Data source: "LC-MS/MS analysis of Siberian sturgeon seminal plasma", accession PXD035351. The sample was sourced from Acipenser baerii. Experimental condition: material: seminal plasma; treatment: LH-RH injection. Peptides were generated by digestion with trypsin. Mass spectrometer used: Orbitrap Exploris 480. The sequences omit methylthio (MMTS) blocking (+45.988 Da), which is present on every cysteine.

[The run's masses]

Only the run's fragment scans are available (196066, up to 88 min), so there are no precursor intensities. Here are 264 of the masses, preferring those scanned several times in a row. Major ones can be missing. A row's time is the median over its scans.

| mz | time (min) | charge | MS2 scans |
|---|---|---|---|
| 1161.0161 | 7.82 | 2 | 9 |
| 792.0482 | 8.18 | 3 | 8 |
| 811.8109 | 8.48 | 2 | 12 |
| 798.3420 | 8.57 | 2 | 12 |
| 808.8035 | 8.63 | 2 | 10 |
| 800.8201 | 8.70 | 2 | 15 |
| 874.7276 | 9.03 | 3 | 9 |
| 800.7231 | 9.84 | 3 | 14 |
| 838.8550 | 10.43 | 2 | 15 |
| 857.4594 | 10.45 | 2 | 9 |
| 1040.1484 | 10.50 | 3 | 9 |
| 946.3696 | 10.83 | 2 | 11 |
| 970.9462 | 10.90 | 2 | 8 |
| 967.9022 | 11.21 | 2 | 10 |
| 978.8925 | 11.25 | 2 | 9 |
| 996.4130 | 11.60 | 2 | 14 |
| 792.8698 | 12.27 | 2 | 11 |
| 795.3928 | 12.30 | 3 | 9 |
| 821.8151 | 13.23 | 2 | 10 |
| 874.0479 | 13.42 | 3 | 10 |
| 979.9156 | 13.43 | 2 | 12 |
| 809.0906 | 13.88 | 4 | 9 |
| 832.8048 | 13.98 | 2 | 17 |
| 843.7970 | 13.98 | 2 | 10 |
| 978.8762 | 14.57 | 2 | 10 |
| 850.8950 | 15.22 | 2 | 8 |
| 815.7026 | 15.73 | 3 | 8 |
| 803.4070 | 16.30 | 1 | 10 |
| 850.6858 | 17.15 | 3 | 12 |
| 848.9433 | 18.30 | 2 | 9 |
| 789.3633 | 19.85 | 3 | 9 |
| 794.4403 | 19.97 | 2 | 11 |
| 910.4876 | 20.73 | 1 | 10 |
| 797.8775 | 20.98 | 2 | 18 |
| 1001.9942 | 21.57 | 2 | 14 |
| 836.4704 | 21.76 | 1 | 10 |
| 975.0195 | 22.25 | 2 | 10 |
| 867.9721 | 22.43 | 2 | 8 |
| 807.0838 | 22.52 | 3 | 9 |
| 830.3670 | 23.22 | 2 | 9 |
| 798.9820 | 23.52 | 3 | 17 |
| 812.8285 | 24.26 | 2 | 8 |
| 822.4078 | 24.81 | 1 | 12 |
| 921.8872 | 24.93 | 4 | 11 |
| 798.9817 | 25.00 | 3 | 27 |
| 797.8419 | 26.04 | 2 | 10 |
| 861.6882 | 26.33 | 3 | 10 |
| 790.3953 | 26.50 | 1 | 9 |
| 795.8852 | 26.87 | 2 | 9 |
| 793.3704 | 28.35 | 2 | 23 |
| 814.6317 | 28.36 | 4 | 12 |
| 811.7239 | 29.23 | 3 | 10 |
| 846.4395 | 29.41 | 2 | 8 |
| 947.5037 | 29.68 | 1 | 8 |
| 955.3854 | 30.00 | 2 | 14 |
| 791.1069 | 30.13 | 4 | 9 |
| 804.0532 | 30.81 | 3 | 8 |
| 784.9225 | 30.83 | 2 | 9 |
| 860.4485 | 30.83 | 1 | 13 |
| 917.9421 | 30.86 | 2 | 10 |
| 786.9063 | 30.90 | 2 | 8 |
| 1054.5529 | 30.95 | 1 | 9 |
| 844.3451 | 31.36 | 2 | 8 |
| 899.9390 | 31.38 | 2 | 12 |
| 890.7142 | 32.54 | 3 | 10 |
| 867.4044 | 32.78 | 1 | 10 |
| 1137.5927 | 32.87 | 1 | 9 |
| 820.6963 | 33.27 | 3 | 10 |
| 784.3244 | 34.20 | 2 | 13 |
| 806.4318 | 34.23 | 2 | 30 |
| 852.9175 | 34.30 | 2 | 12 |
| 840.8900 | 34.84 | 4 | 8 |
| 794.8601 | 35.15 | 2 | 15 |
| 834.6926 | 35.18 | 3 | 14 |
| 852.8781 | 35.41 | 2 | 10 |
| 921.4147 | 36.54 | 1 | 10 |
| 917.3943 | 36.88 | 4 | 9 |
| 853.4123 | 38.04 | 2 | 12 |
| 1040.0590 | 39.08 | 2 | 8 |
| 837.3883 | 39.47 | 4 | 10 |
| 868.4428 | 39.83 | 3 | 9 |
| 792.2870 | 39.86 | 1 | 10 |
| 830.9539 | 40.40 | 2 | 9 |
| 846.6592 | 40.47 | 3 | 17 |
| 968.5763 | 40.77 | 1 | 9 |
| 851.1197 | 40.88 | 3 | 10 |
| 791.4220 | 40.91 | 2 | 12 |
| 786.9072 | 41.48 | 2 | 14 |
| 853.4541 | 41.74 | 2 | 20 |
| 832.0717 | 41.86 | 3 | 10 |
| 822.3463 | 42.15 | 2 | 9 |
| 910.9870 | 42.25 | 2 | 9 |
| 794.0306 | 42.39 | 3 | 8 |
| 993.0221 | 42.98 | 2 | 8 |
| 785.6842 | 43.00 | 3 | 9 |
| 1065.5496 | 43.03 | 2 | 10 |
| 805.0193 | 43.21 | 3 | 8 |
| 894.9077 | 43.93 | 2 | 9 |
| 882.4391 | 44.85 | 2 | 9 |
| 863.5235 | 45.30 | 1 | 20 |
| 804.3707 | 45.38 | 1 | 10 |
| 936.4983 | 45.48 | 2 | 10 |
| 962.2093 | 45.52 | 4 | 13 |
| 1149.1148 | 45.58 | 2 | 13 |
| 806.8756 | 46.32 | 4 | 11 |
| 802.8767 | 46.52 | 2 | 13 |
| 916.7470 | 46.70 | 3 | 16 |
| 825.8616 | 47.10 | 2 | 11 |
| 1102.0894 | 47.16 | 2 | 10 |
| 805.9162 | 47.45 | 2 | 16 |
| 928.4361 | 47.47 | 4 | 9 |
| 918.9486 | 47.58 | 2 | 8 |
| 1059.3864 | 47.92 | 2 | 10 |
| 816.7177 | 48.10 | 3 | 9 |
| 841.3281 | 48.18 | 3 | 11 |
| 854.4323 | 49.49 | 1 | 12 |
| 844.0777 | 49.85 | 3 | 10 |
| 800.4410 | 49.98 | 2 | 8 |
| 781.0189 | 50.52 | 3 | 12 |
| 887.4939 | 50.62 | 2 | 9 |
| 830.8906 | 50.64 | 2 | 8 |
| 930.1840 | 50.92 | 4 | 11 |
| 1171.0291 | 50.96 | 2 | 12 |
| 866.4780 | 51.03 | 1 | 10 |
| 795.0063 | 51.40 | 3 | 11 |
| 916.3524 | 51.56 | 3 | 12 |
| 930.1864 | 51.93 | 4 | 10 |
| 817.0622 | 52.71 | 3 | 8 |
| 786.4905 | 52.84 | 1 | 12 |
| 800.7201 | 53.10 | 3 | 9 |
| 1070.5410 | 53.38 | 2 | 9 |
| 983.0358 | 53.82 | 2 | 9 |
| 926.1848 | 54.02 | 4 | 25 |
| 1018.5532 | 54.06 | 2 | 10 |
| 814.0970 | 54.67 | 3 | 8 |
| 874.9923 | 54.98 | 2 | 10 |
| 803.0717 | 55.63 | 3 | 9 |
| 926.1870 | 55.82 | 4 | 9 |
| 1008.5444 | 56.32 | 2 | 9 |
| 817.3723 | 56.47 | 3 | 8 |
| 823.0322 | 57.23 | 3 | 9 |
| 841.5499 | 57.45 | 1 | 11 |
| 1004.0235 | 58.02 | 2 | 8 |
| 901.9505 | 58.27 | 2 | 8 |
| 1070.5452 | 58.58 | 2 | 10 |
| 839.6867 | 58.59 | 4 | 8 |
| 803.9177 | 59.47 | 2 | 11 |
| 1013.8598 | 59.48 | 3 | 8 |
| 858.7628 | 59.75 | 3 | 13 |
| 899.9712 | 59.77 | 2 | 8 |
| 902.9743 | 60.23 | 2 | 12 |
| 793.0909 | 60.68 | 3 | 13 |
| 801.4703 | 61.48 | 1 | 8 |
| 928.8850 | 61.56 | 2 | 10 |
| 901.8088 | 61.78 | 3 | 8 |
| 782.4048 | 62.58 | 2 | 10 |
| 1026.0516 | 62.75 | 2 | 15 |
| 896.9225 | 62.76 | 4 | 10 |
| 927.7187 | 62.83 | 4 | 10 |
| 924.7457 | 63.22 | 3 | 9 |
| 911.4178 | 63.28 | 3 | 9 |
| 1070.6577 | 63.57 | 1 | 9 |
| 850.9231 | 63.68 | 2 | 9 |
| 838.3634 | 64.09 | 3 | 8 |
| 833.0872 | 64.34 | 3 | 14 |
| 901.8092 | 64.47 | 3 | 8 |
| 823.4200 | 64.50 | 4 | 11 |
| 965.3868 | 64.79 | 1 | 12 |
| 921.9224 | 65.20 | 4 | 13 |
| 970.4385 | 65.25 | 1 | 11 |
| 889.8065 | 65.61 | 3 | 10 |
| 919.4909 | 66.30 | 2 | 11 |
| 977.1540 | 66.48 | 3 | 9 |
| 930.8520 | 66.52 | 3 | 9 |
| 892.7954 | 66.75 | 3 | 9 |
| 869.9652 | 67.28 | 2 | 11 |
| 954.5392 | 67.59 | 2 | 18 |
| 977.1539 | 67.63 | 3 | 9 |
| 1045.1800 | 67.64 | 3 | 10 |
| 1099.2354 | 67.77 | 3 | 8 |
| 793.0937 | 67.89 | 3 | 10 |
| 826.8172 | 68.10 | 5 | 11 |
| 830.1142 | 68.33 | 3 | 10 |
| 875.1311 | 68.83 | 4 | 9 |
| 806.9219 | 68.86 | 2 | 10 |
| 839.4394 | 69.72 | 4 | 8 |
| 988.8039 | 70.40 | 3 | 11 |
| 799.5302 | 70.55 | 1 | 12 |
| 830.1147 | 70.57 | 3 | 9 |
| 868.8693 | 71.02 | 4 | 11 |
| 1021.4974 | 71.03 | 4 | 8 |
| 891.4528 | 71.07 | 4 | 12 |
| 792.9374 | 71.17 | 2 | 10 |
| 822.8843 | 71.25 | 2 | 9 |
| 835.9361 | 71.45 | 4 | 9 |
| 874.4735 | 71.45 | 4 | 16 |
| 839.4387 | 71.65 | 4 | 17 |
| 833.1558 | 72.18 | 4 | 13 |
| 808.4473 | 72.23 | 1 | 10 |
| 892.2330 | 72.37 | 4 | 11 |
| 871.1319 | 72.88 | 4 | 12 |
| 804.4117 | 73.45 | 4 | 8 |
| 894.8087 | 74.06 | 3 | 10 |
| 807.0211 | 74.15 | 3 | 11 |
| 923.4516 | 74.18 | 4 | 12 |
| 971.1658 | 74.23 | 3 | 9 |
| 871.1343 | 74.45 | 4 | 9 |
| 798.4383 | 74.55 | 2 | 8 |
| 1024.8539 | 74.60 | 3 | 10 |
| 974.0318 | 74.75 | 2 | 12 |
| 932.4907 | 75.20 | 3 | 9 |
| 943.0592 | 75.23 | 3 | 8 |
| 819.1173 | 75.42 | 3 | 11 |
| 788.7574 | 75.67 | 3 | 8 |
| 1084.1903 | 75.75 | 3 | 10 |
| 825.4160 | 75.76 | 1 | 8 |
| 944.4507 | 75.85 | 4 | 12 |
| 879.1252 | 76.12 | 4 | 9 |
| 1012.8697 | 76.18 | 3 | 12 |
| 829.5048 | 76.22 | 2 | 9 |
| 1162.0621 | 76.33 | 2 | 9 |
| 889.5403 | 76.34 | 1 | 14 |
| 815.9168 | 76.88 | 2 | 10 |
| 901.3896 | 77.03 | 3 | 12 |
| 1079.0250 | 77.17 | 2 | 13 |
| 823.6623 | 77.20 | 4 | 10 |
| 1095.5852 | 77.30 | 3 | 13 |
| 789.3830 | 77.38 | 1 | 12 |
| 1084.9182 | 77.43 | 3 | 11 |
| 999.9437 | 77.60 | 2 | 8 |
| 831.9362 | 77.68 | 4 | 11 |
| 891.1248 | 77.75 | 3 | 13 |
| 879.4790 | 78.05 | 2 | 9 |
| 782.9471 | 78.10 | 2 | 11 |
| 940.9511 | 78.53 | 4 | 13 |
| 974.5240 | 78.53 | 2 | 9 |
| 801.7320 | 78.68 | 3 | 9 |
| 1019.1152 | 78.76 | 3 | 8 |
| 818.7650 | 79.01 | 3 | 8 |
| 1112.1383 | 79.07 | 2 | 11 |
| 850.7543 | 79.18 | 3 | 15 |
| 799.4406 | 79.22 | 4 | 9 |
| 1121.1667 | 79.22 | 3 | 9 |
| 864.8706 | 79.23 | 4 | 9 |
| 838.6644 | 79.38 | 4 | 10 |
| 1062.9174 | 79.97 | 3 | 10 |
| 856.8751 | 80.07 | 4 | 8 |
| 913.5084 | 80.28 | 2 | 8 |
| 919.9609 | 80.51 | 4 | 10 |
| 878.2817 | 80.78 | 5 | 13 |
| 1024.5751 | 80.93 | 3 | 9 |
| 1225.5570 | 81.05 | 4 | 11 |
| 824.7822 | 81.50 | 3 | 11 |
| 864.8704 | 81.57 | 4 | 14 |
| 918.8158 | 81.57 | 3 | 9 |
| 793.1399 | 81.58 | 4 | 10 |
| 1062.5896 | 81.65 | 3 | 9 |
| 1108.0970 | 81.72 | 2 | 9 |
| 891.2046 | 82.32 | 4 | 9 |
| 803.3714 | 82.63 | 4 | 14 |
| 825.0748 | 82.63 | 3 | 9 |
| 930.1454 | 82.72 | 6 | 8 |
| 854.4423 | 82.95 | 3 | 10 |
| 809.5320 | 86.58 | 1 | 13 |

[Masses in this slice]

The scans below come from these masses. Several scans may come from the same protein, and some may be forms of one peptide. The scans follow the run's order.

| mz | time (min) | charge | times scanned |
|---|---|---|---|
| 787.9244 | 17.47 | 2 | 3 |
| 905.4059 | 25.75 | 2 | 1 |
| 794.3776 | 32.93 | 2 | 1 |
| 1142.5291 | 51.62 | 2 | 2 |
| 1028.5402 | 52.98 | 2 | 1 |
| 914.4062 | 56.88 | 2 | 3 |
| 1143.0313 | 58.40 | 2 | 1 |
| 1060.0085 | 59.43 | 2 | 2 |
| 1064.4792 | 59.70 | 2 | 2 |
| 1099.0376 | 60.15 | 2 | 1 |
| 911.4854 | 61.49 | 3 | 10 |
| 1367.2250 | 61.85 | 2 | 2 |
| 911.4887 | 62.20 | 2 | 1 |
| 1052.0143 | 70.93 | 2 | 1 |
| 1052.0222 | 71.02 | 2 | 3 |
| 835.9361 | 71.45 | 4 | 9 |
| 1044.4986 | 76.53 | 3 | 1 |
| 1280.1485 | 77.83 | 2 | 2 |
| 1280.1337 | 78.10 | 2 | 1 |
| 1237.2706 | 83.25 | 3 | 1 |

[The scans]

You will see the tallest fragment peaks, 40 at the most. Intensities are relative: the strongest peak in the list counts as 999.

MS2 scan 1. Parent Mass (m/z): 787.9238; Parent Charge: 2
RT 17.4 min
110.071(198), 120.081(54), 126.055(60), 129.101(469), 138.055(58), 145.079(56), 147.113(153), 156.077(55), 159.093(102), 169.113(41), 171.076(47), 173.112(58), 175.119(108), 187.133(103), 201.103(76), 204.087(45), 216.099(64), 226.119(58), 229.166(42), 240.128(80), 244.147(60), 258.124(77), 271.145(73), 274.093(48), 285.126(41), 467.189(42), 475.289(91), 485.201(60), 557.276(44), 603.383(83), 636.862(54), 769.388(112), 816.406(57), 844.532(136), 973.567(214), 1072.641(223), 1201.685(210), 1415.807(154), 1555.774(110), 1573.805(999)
Possible identities: {"GSGTAEVELQKGASLK": "almost certain, 99%"}
Protein: Pyruvate kinase (pkm, A0AAD8CWA7, Acipenser oxyrinchus)
Peak assignments: 129.101 = y1-H2O; 147.113 = y1; 216.099 = int. GAS; 475.289 = y5; 485.201 = b6-H2O; 603.383 = y6; 636.862 = y12^2; 844.532 = y8; 973.567 = y9; 1072.641 = y10; 1201.685 = y11

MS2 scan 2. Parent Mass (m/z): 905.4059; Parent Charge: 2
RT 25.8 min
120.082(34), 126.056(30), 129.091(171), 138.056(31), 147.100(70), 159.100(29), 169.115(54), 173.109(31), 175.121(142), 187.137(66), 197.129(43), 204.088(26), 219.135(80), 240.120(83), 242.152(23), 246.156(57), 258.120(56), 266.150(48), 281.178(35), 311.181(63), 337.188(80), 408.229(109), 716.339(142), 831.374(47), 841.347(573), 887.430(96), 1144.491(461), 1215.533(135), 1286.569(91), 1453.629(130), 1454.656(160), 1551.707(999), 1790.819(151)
Possible identities: {"EQPPAAAPSEN[Deamidated]GFSSYR picked at isotope +1": "highly likely, 85%"}
Protein: Microtubule-associated protein (EOD39_2070, A0A444U4G0, Acipenser ruthenus)
Peak assignments: 120.082 = immonium F; 175.121 = y1; 266.150 = int. PPA; 337.188 = int. PPAA; 716.339 = y6; 831.374 = y7; 1144.491 = y10; 1215.533 = y11; 1286.569 = y12; 1453.629 = b15-H2O; 1454.656 = y14; 1551.707 = y15

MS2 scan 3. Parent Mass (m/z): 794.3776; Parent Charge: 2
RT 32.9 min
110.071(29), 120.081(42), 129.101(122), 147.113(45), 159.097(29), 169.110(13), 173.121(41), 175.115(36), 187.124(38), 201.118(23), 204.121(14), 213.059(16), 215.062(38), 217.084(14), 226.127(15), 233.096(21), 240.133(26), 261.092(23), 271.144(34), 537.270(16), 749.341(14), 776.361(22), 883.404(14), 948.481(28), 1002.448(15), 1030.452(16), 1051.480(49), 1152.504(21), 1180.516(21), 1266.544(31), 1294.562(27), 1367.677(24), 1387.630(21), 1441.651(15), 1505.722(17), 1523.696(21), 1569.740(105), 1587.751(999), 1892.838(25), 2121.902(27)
Possible identities: {"SIYGDRFPDENFK": "highly likely, 90%"}
Protein: Peptidyl-prolyl cis-trans isomerase (EOD39_20079, A0A444UWG8, Acipenser ruthenus)
Peak assignments: 120.081 = immonium F; 129.101 = y1-H2O; 147.113 = y1; 537.270 = y4; 749.341 = y6; 1051.480 = b9; 1180.516 = b10; 1294.562 = b11; 1387.630 = y11; 1441.651 = b12; 1587.751 = parent

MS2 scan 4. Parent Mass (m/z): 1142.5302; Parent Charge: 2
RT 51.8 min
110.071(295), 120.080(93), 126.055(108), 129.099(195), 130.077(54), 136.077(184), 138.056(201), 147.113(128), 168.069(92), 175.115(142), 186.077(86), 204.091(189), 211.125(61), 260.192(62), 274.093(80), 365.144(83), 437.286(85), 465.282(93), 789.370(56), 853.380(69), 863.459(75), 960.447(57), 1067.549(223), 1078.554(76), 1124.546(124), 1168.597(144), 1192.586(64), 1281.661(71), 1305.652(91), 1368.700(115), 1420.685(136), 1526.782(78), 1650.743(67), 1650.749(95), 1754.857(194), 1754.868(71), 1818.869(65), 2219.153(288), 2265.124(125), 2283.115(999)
Possible identities: {"NSYYGGDSASITPLEDFYKR picked at isotope +1": "highly likely, 90%"}
Protein: Ankyrin repeat domain-containing protein 16 (EOD39_9941, A0A662YUC6, Acipenser ruthenus)
Peak assignments: 120.080 = immonium F; 136.077 = immonium Y; 365.144 = b3; 1067.549 = y8; 1168.597 = y9; 1368.700 = y11; 1526.782 = y13

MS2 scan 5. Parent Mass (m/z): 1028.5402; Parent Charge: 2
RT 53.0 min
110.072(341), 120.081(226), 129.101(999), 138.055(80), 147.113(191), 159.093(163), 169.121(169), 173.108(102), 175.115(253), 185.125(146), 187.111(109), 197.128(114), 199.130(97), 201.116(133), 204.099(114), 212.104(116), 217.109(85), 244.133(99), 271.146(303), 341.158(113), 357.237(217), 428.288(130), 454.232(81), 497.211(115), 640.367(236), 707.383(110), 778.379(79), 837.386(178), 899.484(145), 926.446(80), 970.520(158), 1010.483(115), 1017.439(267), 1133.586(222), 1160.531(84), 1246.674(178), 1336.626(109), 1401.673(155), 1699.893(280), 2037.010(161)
Possible identities: {"DLKPENLLYATSAPDAPLK": "highly likely, 90%"}
Protein: Calcium/calmodulin-dependent protein kinase type IV (EOD39_13621, A0A662YNB8, Acipenser ruthenus)
Peak assignments: 129.101 = y1-H2O; 147.113 = y1; 428.288 = y4; 454.232 = int. PENL; 640.367 = y6; 899.484 = y9; 970.520 = y10; 1133.586 = y11; 1246.674 = y12; 1699.893 = y16

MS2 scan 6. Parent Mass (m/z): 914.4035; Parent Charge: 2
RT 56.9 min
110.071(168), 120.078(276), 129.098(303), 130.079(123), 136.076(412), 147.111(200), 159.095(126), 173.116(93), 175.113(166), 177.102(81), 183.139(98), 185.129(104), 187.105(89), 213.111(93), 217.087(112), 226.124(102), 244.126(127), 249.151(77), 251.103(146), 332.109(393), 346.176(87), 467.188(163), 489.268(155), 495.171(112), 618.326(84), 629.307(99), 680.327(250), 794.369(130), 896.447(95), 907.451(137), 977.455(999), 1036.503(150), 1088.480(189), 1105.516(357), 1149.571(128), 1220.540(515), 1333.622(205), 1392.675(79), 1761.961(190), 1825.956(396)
Possible identities: {"TDDYLDQPCLESINR": "highly likely, 90%"}
Protein: Ankyrin repeat domain-containing protein 16 (EOD39_9941, A0A662YUC6, Acipenser ruthenus)
Peak assignments: 136.076 = immonium Y; 332.109 = b3; 495.171 = b4; 618.326 = y5; 977.455 = y8; 1088.480 = y9-NH3; 1105.516 = y9; 1220.540 = y10; 1333.622 = y11

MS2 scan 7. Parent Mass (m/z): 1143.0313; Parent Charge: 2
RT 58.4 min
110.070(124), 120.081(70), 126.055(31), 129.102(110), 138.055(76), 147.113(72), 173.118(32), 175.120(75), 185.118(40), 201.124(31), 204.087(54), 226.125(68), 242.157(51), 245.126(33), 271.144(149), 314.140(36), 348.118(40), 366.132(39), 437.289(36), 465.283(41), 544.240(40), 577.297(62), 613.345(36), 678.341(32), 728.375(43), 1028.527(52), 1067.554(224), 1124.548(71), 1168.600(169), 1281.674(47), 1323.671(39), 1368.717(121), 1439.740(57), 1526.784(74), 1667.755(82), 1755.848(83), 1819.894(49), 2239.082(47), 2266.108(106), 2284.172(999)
Possible identities: {"N[Deamidated]SYYGGDSASITPLEDFYKR picked at isotope +1": "more likely than not, 80%", "NSYYGGDSASITPLEDFYKR picked at isotope +2": "less likely, 5%"}
Protein: Ankyrin repeat domain-containing protein 16 (EOD39_9941, A0A662YUC6, Acipenser ruthenus)
Peak assignments for the first candidate: 120.081 = immonium F; 175.120 = y1; 348.118 = b3-H2O; 366.132 = b3; 613.345 = y4; 728.375 = y5; 1067.554 = y8; 1168.600 = y9; 1281.674 = y10; 1368.717 = y11; 1439.740 = y12; 1526.784 = y13; 1755.848 = y16

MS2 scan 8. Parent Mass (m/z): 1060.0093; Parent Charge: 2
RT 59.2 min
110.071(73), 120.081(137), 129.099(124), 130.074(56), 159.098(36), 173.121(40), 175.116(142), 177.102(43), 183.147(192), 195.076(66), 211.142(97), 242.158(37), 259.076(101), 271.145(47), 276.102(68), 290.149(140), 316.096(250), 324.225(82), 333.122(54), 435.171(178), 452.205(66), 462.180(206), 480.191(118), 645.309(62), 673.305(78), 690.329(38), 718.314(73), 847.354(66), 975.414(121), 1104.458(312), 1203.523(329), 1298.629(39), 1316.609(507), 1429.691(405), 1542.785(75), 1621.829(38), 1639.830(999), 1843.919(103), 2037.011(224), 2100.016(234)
Possible identities: {"QM[Oxidation]GFPIILVEQEQQGDDR": "almost certain, 99%"}
Protein: Puromycin-sensitive aminopeptidase (EOD39_6035, A0A444UBW0, Acipenser ruthenus)
Peak assignments: 120.081 = immonium F; 259.076 = b2-NH3; 276.102 = b2; 290.149 = y2; 316.096 = b3-NH3; 333.122 = b3; 462.180 = b4-H2O; 480.191 = b4; 673.305 = b6-NH3; 690.329 = b6; 718.314 = y6; 847.354 = y7; 975.414 = y8; 1104.458 = y9; 1203.523 = y10; 1316.609 = y11; 1429.691 = y12; 1542.785 = y13; 1621.829 = y14-H2O; 1639.830 = y14; 1843.919 = y16

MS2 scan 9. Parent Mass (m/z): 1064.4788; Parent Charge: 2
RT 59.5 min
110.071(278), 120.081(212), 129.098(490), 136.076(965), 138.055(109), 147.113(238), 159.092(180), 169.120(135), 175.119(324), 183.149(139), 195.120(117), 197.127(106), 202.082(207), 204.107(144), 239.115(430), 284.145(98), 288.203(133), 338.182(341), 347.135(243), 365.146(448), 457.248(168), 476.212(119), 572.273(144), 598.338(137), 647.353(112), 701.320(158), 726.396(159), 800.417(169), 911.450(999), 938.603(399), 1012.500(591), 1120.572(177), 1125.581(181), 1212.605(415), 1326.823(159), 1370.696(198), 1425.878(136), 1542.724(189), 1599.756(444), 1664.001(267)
Possible identities: {"NSYYGGDSASITPLEDFYK picked at isotope +1": "almost certain, 99%"}
Protein: Ankyrin repeat domain-containing protein 16 (EOD39_9941, A0A662YUC6, Acipenser ruthenus)
Peak assignments: 120.081 = immonium F; 136.076 = immonium Y; 147.113 = y1; 202.082 = b2; 347.135 = b3-H2O; 365.146 = b3; 457.248 = y3; 572.273 = y4; 701.320 = y5; 911.450 = y7; 1012.500 = y8; 1125.581 = y9; 1212.605 = y10; 1370.696 = y12; 1542.724 = y14; 1599.756 = y15

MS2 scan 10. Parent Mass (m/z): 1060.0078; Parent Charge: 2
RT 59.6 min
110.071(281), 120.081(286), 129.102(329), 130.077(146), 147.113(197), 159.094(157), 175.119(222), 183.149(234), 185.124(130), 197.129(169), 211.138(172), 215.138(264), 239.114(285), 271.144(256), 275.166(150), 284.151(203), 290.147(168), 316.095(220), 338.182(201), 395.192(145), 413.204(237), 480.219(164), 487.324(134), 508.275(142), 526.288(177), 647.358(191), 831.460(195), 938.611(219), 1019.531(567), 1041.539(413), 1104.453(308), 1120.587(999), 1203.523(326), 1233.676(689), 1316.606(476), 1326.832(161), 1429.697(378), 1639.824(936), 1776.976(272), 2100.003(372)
Same precursor as scan 8 and at about the same time. Recurring here: scan 8's y2, y9, y10, y11, y12 and y14.
Possible identities: {"QM[Oxidation]GFPIILVEQEQQGDDR": "highly likely, 90%"}
Protein: Puromycin-sensitive aminopeptidase (EOD39_6035, A0A444UBW0, Acipenser ruthenus)
Peak assignments: 120.081 = immonium F; 175.119 = y1; 290.147 = y2; 316.095 = b3-NH3; 1104.453 = y9; 1203.523 = y10; 1316.606 = y11; 1429.697 = y12; 1639.824 = y14

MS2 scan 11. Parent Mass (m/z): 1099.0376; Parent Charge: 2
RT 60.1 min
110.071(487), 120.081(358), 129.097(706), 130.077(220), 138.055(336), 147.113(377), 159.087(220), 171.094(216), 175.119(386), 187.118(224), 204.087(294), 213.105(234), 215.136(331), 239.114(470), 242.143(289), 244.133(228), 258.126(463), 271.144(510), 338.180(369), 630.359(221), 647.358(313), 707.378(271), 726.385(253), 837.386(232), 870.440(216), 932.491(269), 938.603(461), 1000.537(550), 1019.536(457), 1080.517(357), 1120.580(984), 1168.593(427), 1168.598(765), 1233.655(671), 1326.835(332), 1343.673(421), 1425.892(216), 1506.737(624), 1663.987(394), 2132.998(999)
Possible identities: {"YAGSALQYEDVGEAIQNLQK": "highly likely, 90%"}
Protein: Vacuolar protein sorting-associated protein VTA1-like (EOD39_4498, A0A444UIA1, Acipenser ruthenus)
Peak assignments: 147.113 = y1; 630.359 = y5; 1000.537 = y9; 1343.673 = y12; 1506.737 = y13

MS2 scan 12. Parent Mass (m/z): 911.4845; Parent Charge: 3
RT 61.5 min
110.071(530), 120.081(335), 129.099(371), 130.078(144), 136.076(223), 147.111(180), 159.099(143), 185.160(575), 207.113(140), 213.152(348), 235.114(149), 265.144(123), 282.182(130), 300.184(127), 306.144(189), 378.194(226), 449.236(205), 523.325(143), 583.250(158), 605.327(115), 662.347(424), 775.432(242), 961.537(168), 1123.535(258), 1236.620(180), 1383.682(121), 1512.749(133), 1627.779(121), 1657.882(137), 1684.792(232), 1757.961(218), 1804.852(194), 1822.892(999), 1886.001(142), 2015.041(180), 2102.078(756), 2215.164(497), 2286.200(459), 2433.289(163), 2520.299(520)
Possible identities: {"VLSFALSEEVRPQDTVSVIGGVAGSSK": "almost certain, 99%"}
Protein: Puromycin-sensitive aminopeptidase (EOD39_6035, A0A444UBW0, Acipenser ruthenus)
Peak assignments: 120.081 = immonium F; 147.111 = y1; 282.182 = b3-H2O; 306.144 = int. SFA; 449.236 = y5; 605.327 = y7; 662.347 = y8; 775.432 = y9; 961.537 = y11; 1657.882 = y17; 1886.001 = y19; 2015.041 = y20; 2102.078 = y21; 2215.164 = y22; 2286.200 = y23; 2520.299 = y25

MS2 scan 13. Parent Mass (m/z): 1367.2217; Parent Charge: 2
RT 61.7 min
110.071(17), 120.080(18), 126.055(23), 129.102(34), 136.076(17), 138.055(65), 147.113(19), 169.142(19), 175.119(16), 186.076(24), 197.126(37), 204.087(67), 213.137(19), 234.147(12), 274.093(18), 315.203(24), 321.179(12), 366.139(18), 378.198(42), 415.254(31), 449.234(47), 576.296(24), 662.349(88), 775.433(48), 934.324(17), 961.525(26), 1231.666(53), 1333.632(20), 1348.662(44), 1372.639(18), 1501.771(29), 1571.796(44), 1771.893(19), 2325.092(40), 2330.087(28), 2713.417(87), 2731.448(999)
Possible identities: {"VLSFALSEEVRPQDTVSVIGGVAGSSK picked at isotope +1": "highly likely, 90%"}
Protein: Puromycin-sensitive aminopeptidase (EOD39_6035, A0A444UBW0, Acipenser ruthenus)
Peak assignments: 120.080 = immonium F; 129.102 = y1-H2O; 147.113 = y1; 234.147 = y2; 321.179 = y3; 378.198 = y4; 449.234 = y5; 662.349 = y8; 775.433 = y9; 961.525 = y11; 1231.666 = b11; 1501.771 = y16; 1571.796 = b14; 1771.893 = b16

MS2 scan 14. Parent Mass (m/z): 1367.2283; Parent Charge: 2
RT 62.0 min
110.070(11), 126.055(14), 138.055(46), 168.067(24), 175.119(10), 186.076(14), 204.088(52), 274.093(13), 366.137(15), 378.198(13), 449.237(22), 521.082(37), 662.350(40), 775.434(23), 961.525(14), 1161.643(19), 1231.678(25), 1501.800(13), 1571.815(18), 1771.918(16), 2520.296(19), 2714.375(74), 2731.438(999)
Possible identities: {"VLSFALSEEVRPQDTVSVIGGVAGSSK picked at isotope +1": "highly likely, 90%"}
Protein: Puromycin-sensitive aminopeptidase (EOD39_6035, A0A444UBW0, Acipenser ruthenus)
Peak assignments: 378.198 = y4; 449.237 = y5; 662.350 = y8; 775.434 = y9; 961.525 = y11; 1161.643 = y13; 1231.678 = b11; 1501.800 = y16; 1571.815 = b14; 1771.918 = b16; 2520.296 = y25

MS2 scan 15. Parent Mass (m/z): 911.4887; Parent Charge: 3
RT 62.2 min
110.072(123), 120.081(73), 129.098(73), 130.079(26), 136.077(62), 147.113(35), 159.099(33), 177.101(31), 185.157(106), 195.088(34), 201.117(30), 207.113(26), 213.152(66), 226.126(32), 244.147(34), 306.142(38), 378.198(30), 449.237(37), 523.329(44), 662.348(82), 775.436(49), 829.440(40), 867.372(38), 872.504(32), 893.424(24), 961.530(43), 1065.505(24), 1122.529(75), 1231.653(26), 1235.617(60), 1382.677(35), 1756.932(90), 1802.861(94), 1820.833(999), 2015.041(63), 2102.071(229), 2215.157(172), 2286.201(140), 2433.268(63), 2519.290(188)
The same precursor as scan 12. The peaks in common include that scan's y5, y8, y9, y11, y20, y21, y22 and y23.
Possible identities: {"VLSFALSEEVRPQDTVSVIGGVAGSSK": "almost certain, 99%"}
Protein: Puromycin-sensitive aminopeptidase (EOD39_6035, A0A444UBW0, Acipenser ruthenus)
Peak assignments: 120.081 = immonium F; 147.113 = y1; 378.198 = y4; 449.237 = y5; 662.348 = y8; 775.436 = y9; 829.440 = y17^2; 961.530 = y11; 1231.653 = b11; 1756.932 = y18; 2015.041 = y20; 2102.071 = y21; 2215.157 = y22; 2286.201 = y23; 2433.268 = y24

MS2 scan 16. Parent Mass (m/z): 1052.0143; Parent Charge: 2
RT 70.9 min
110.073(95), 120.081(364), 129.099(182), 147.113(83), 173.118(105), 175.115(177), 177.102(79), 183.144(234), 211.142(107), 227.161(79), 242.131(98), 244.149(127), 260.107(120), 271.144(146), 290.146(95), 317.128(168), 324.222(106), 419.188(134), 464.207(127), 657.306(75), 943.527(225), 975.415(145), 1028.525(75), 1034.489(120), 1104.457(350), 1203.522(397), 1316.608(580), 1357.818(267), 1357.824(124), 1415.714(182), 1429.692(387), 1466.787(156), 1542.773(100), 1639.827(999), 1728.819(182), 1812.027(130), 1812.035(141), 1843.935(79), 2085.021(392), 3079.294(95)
Relative to scan 10, the neutral mass is about 15.99 Da lighter. The peaks in common include scan 10's y2, y9, y10, y11, y12 and y14.
Possible identities: {"QMGFPIILVEQEQQGDDR": "almost certain, 99%"}
Protein: Puromycin-sensitive aminopeptidase (EOD39_6035, A0A444UBW0, Acipenser ruthenus)
Peak assignments: 120.081 = immonium F; 211.142 = int. PI; 260.107 = b2; 290.146 = y2; 317.128 = b3; 657.306 = b6-NH3; 975.415 = y8; 1104.457 = y9; 1203.522 = y10; 1316.608 = y11; 1429.692 = y12; 1542.773 = y13; 1639.827 = y14; 1843.935 = y16

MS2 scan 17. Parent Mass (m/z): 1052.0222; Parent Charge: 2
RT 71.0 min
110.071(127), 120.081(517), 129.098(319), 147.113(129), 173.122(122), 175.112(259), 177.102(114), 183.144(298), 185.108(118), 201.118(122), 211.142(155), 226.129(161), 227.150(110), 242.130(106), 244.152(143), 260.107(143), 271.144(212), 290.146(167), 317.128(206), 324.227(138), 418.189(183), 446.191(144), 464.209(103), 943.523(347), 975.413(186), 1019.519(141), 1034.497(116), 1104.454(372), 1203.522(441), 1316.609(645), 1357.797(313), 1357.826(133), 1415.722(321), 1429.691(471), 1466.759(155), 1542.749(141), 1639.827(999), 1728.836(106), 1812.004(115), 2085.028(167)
Same precursor as scan 16 and at about the same time. Shared peaks include that scan's b3, y2, y8, y9, y10, y11, y12 and y14.
Possible identities: {"QMGFPIILVEQEQQGDDR": "highly likely, 90%"}
Protein: Puromycin-sensitive aminopeptidase (EOD39_6035, A0A444UBW0, Acipenser ruthenus)
Peak assignments: 120.081 = immonium F; 211.142 = int. PI; 260.107 = b2; 290.146 = y2; 317.128 = b3; 324.227 = int. PII; 975.413 = y8; 1104.454 = y9; 1203.522 = y10; 1316.609 = y11; 1429.691 = y12; 1639.827 = y14

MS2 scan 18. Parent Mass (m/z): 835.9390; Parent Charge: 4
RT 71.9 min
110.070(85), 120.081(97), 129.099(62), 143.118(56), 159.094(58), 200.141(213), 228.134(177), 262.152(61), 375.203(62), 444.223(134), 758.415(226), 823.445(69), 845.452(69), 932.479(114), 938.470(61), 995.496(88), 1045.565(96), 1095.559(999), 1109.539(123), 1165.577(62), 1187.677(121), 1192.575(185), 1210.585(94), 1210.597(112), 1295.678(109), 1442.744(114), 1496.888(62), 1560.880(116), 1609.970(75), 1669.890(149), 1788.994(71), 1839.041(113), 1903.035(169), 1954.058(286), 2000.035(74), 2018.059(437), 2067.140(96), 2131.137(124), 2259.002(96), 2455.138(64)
Possible identities: unidentified

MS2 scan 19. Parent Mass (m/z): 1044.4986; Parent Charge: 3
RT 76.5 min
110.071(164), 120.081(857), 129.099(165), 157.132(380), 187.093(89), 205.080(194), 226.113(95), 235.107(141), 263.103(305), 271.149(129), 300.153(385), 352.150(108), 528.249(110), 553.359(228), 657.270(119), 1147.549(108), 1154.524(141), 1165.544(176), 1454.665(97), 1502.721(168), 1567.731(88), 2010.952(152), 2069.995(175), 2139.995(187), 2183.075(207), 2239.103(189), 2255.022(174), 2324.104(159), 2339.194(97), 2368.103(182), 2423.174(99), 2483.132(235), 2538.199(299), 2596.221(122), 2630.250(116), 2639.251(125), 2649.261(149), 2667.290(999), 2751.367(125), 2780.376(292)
Possible identities: {"ALDLDALDNSHPIEVNVGHPSEVDEIFDA": "highly likely, 90%"}
Protein: Puromycin-sensitive aminopeptidase (EOD39_6035, A0A444UBW0, Acipenser ruthenus)
Peak assignments: 110.071 = immonium H; 120.081 = immonium F; 157.132 = a2; 205.080 = y2; 235.107 = int. FD-CO; 263.103 = int. FD; 300.153 = b3; 352.150 = y3; 657.270 = int. PSEVDE; 1147.549 = b11-H2O; 1165.544 = b11; 2010.952 = b19; 2324.104 = b22; 2423.174 = b23; 2538.199 = b24; 2639.251 = a25; 2649.261 = b25-H2O; 2667.290 = b25

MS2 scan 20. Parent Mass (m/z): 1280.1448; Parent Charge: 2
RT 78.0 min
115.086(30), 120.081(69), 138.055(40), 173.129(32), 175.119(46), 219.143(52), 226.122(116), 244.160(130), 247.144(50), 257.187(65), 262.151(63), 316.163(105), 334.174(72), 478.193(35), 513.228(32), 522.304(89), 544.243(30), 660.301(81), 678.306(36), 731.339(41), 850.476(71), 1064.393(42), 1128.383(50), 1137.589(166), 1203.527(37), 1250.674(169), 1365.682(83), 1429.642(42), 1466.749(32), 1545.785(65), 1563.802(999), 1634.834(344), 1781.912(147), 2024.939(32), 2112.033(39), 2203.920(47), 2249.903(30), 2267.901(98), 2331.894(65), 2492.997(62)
Possible identities: {"FVSISDQFAPTDLGTESQIFISR picked at isotope +1": "almost certain, 99%"}
Protein: Ankyrin repeat domain-containing protein 16 (EOD39_9941, A0A662YUC6, Acipenser ruthenus)
Peak assignments: 120.081 = immonium F; 175.119 = y1; 247.144 = b2; 262.151 = y2; 316.163 = b3-H2O; 334.174 = b3; 478.193 = int. SDQF; 522.304 = y4; 850.476 = y7; 1137.589 = y10; 1250.674 = y11; 1466.749 = y13; 1545.785 = y14-H2O; 1563.802 = y14; 1634.834 = y15; 1781.912 = y16; 2112.033 = y19

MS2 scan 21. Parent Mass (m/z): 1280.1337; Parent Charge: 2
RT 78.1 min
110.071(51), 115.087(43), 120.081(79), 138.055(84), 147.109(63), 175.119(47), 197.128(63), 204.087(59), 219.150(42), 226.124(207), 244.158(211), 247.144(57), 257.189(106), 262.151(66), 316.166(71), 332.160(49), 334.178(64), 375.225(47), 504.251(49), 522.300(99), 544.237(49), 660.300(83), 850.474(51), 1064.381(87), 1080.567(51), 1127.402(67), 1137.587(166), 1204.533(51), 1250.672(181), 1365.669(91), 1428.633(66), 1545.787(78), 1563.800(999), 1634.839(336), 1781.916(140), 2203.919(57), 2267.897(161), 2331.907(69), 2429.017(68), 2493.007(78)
Possible identities: {"FVSISDQFAPTDLGTESQIFISR picked at isotope +1": "about even, 60%", "FVSISDQ[Deamidated]FAPTDLGTESQIFISR": "about even, 40%"}
Protein: Ankyrin repeat domain-containing protein 16 (EOD39_9941, A0A662YUC6, Acipenser ruthenus)
Peak assignments for the first candidate: 120.081 = immonium F; 175.119 = y1; 219.150 = a2; 247.144 = b2; 262.151 = y2; 316.166 = b3-H2O; 334.178 = b3; 522.300 = y4; 850.474 = y7; 1080.567 = y9; 1137.587 = y10; 1250.672 = y11; 1545.787 = y14-H2O; 1563.800 = y14; 1634.839 = y15; 1781.916 = y16

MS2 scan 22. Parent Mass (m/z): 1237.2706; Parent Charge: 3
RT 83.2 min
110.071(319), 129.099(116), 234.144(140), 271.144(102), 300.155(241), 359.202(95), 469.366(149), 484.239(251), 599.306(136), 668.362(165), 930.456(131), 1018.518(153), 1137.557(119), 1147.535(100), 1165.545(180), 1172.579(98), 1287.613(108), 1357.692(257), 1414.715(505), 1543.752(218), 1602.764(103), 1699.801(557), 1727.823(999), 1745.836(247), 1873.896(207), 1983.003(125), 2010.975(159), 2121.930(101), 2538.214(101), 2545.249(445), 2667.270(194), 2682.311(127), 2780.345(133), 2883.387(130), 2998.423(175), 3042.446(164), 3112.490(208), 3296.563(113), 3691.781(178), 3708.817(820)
Relative to scan 19, this peptide measures about 578.32 Da heavier. Recurring here: scan 19's b3, b11, b19, b24 and b25. Moved by the same mass: that scan's y3 to 930.456 (y8 here).
Possible identities: {"ALDLDALDNSHPIEVNVGHPSEVDEIFDAISYSK": "highly likely, 90%"}
Protein: Puromycin-sensitive aminopeptidase (EOD39_6035, A0A444UBW0, Acipenser ruthenus)
Peak assignments: 110.071 = immonium H; 234.144 = y2; 300.155 = b3; 484.239 = y4; 599.306 = b6; 668.362 = y6; 930.456 = y8; 1137.557 = a11; 1147.535 = b11-H2O; 1165.545 = b11; 1172.579 = y10; 1287.613 = y11; 1357.692 = b13-H2O; 1602.764 = y14; 1699.801 = y15; 1873.896 = b18; 1983.003 = a19; 2010.975 = b19; 2538.214 = b24; 2545.249 = y23; 2667.270 = b25; 2682.311 = y24; 2780.345 = b26; 2883.387 = y26; 2998.423 = y27; 3042.446 = b28; 3296.563 = b31-NH3

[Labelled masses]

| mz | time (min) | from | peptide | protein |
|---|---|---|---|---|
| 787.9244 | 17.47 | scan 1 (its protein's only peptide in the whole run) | GSGTAEVELQKGASLK | pkm (rests on one peptide) |
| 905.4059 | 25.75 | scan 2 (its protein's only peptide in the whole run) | EQPPAAAPSEN[Deamidated]GFSSYR picked at isotope +1 | Microtubule-associated protein (A0A444U4G0) (rests on one peptide) |
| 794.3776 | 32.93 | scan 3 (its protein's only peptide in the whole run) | SIYGDRFPDENFK | Peptidyl-prolyl cis-trans isomerase (A0A444UWG8) (rests on one peptide) |
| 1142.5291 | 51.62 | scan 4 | NSYYGGDSASITPLEDFYKR picked at isotope +1 | Ankyrin repeat domain-containing protein 16 (A0A662YUC6) |
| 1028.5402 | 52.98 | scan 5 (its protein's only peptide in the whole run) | DLKPENLLYATSAPDAPLK | Calcium/calmodulin-dependent protein kinase type IV (A0A662YNB8) (rests on one peptide) |
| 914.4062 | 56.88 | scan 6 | TDDYLDQPCLESINR | Ankyrin repeat domain-containing protein 16 (A0A662YUC6) |
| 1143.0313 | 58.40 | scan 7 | N[Deamidated]SYYGGDSASITPLEDFYKR picked at isotope +1 (uncertain) | Ankyrin repeat domain-containing protein 16 (A0A662YUC6) |
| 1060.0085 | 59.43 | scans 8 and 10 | QM[Oxidation]GFPIILVEQEQQGDDR | Puromycin-sensitive aminopeptidase (A0A444UBW0) |
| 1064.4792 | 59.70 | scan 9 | NSYYGGDSASITPLEDFYK picked at isotope +1 | Ankyrin repeat domain-containing protein 16 (A0A662YUC6) |
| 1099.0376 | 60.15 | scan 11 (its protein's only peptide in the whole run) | YAGSALQYEDVGEAIQNLQK | Vacuolar protein sorting-associated protein VTA1-like (A0A444UIA1) (rests on one peptide) |
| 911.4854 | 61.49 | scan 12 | VLSFALSEEVRPQDTVSVIGGVAGSSK | Puromycin-sensitive aminopeptidase (A0A444UBW0) |
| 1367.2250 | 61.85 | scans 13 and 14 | VLSFALSEEVRPQDTVSVIGGVAGSSK picked at isotope +1 | Puromycin-sensitive aminopeptidase (A0A444UBW0) |
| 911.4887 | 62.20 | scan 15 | VLSFALSEEVRPQDTVSVIGGVAGSSK | Puromycin-sensitive aminopeptidase (A0A444UBW0) |
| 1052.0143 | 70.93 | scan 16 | QMGFPIILVEQEQQGDDR | Puromycin-sensitive aminopeptidase (A0A444UBW0) |
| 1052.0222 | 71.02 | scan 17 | QMGFPIILVEQEQQGDDR | Puromycin-sensitive aminopeptidase (A0A444UBW0) |
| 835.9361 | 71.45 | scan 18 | unknown | - |
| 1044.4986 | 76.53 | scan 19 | ALDLDALDNSHPIEVNVGHPSEVDEIFDA | Puromycin-sensitive aminopeptidase (A0A444UBW0) |
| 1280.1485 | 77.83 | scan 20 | FVSISDQFAPTDLGTESQIFISR picked at isotope +1 | Ankyrin repeat domain-containing protein 16 (A0A662YUC6) |
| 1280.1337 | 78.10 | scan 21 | FVSISDQFAPTDLGTESQIFISR picked at isotope +1 (uncertain) | Ankyrin repeat domain-containing protein 16 (A0A662YUC6) |
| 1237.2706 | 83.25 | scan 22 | ALDLDALDNSHPIEVNVGHPSEVDEIFDAISYSK | Puromycin-sensitive aminopeptidase (A0A444UBW0) |

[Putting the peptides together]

- Scans 4, 6, 7, 9, 20 and 21: 4 peptides of Ankyrin repeat domain-containing protein 16 (EOD39_9941, A0A662YUC6, Acipenser ruthenus). These scans cover residues 373-392, 595-609 and 781-803 of its 848 residues.
- Scans 8, 10, 12, 13, 14, 15, 16, 17, 19 and 22: 4 peptides of Puromycin-sensitive aminopeptidase (EOD39_6035, A0A444UBW0, Acipenser ruthenus). These scans cover residues 668-701, 761-778 and 1056-1082 of its 1158 residues.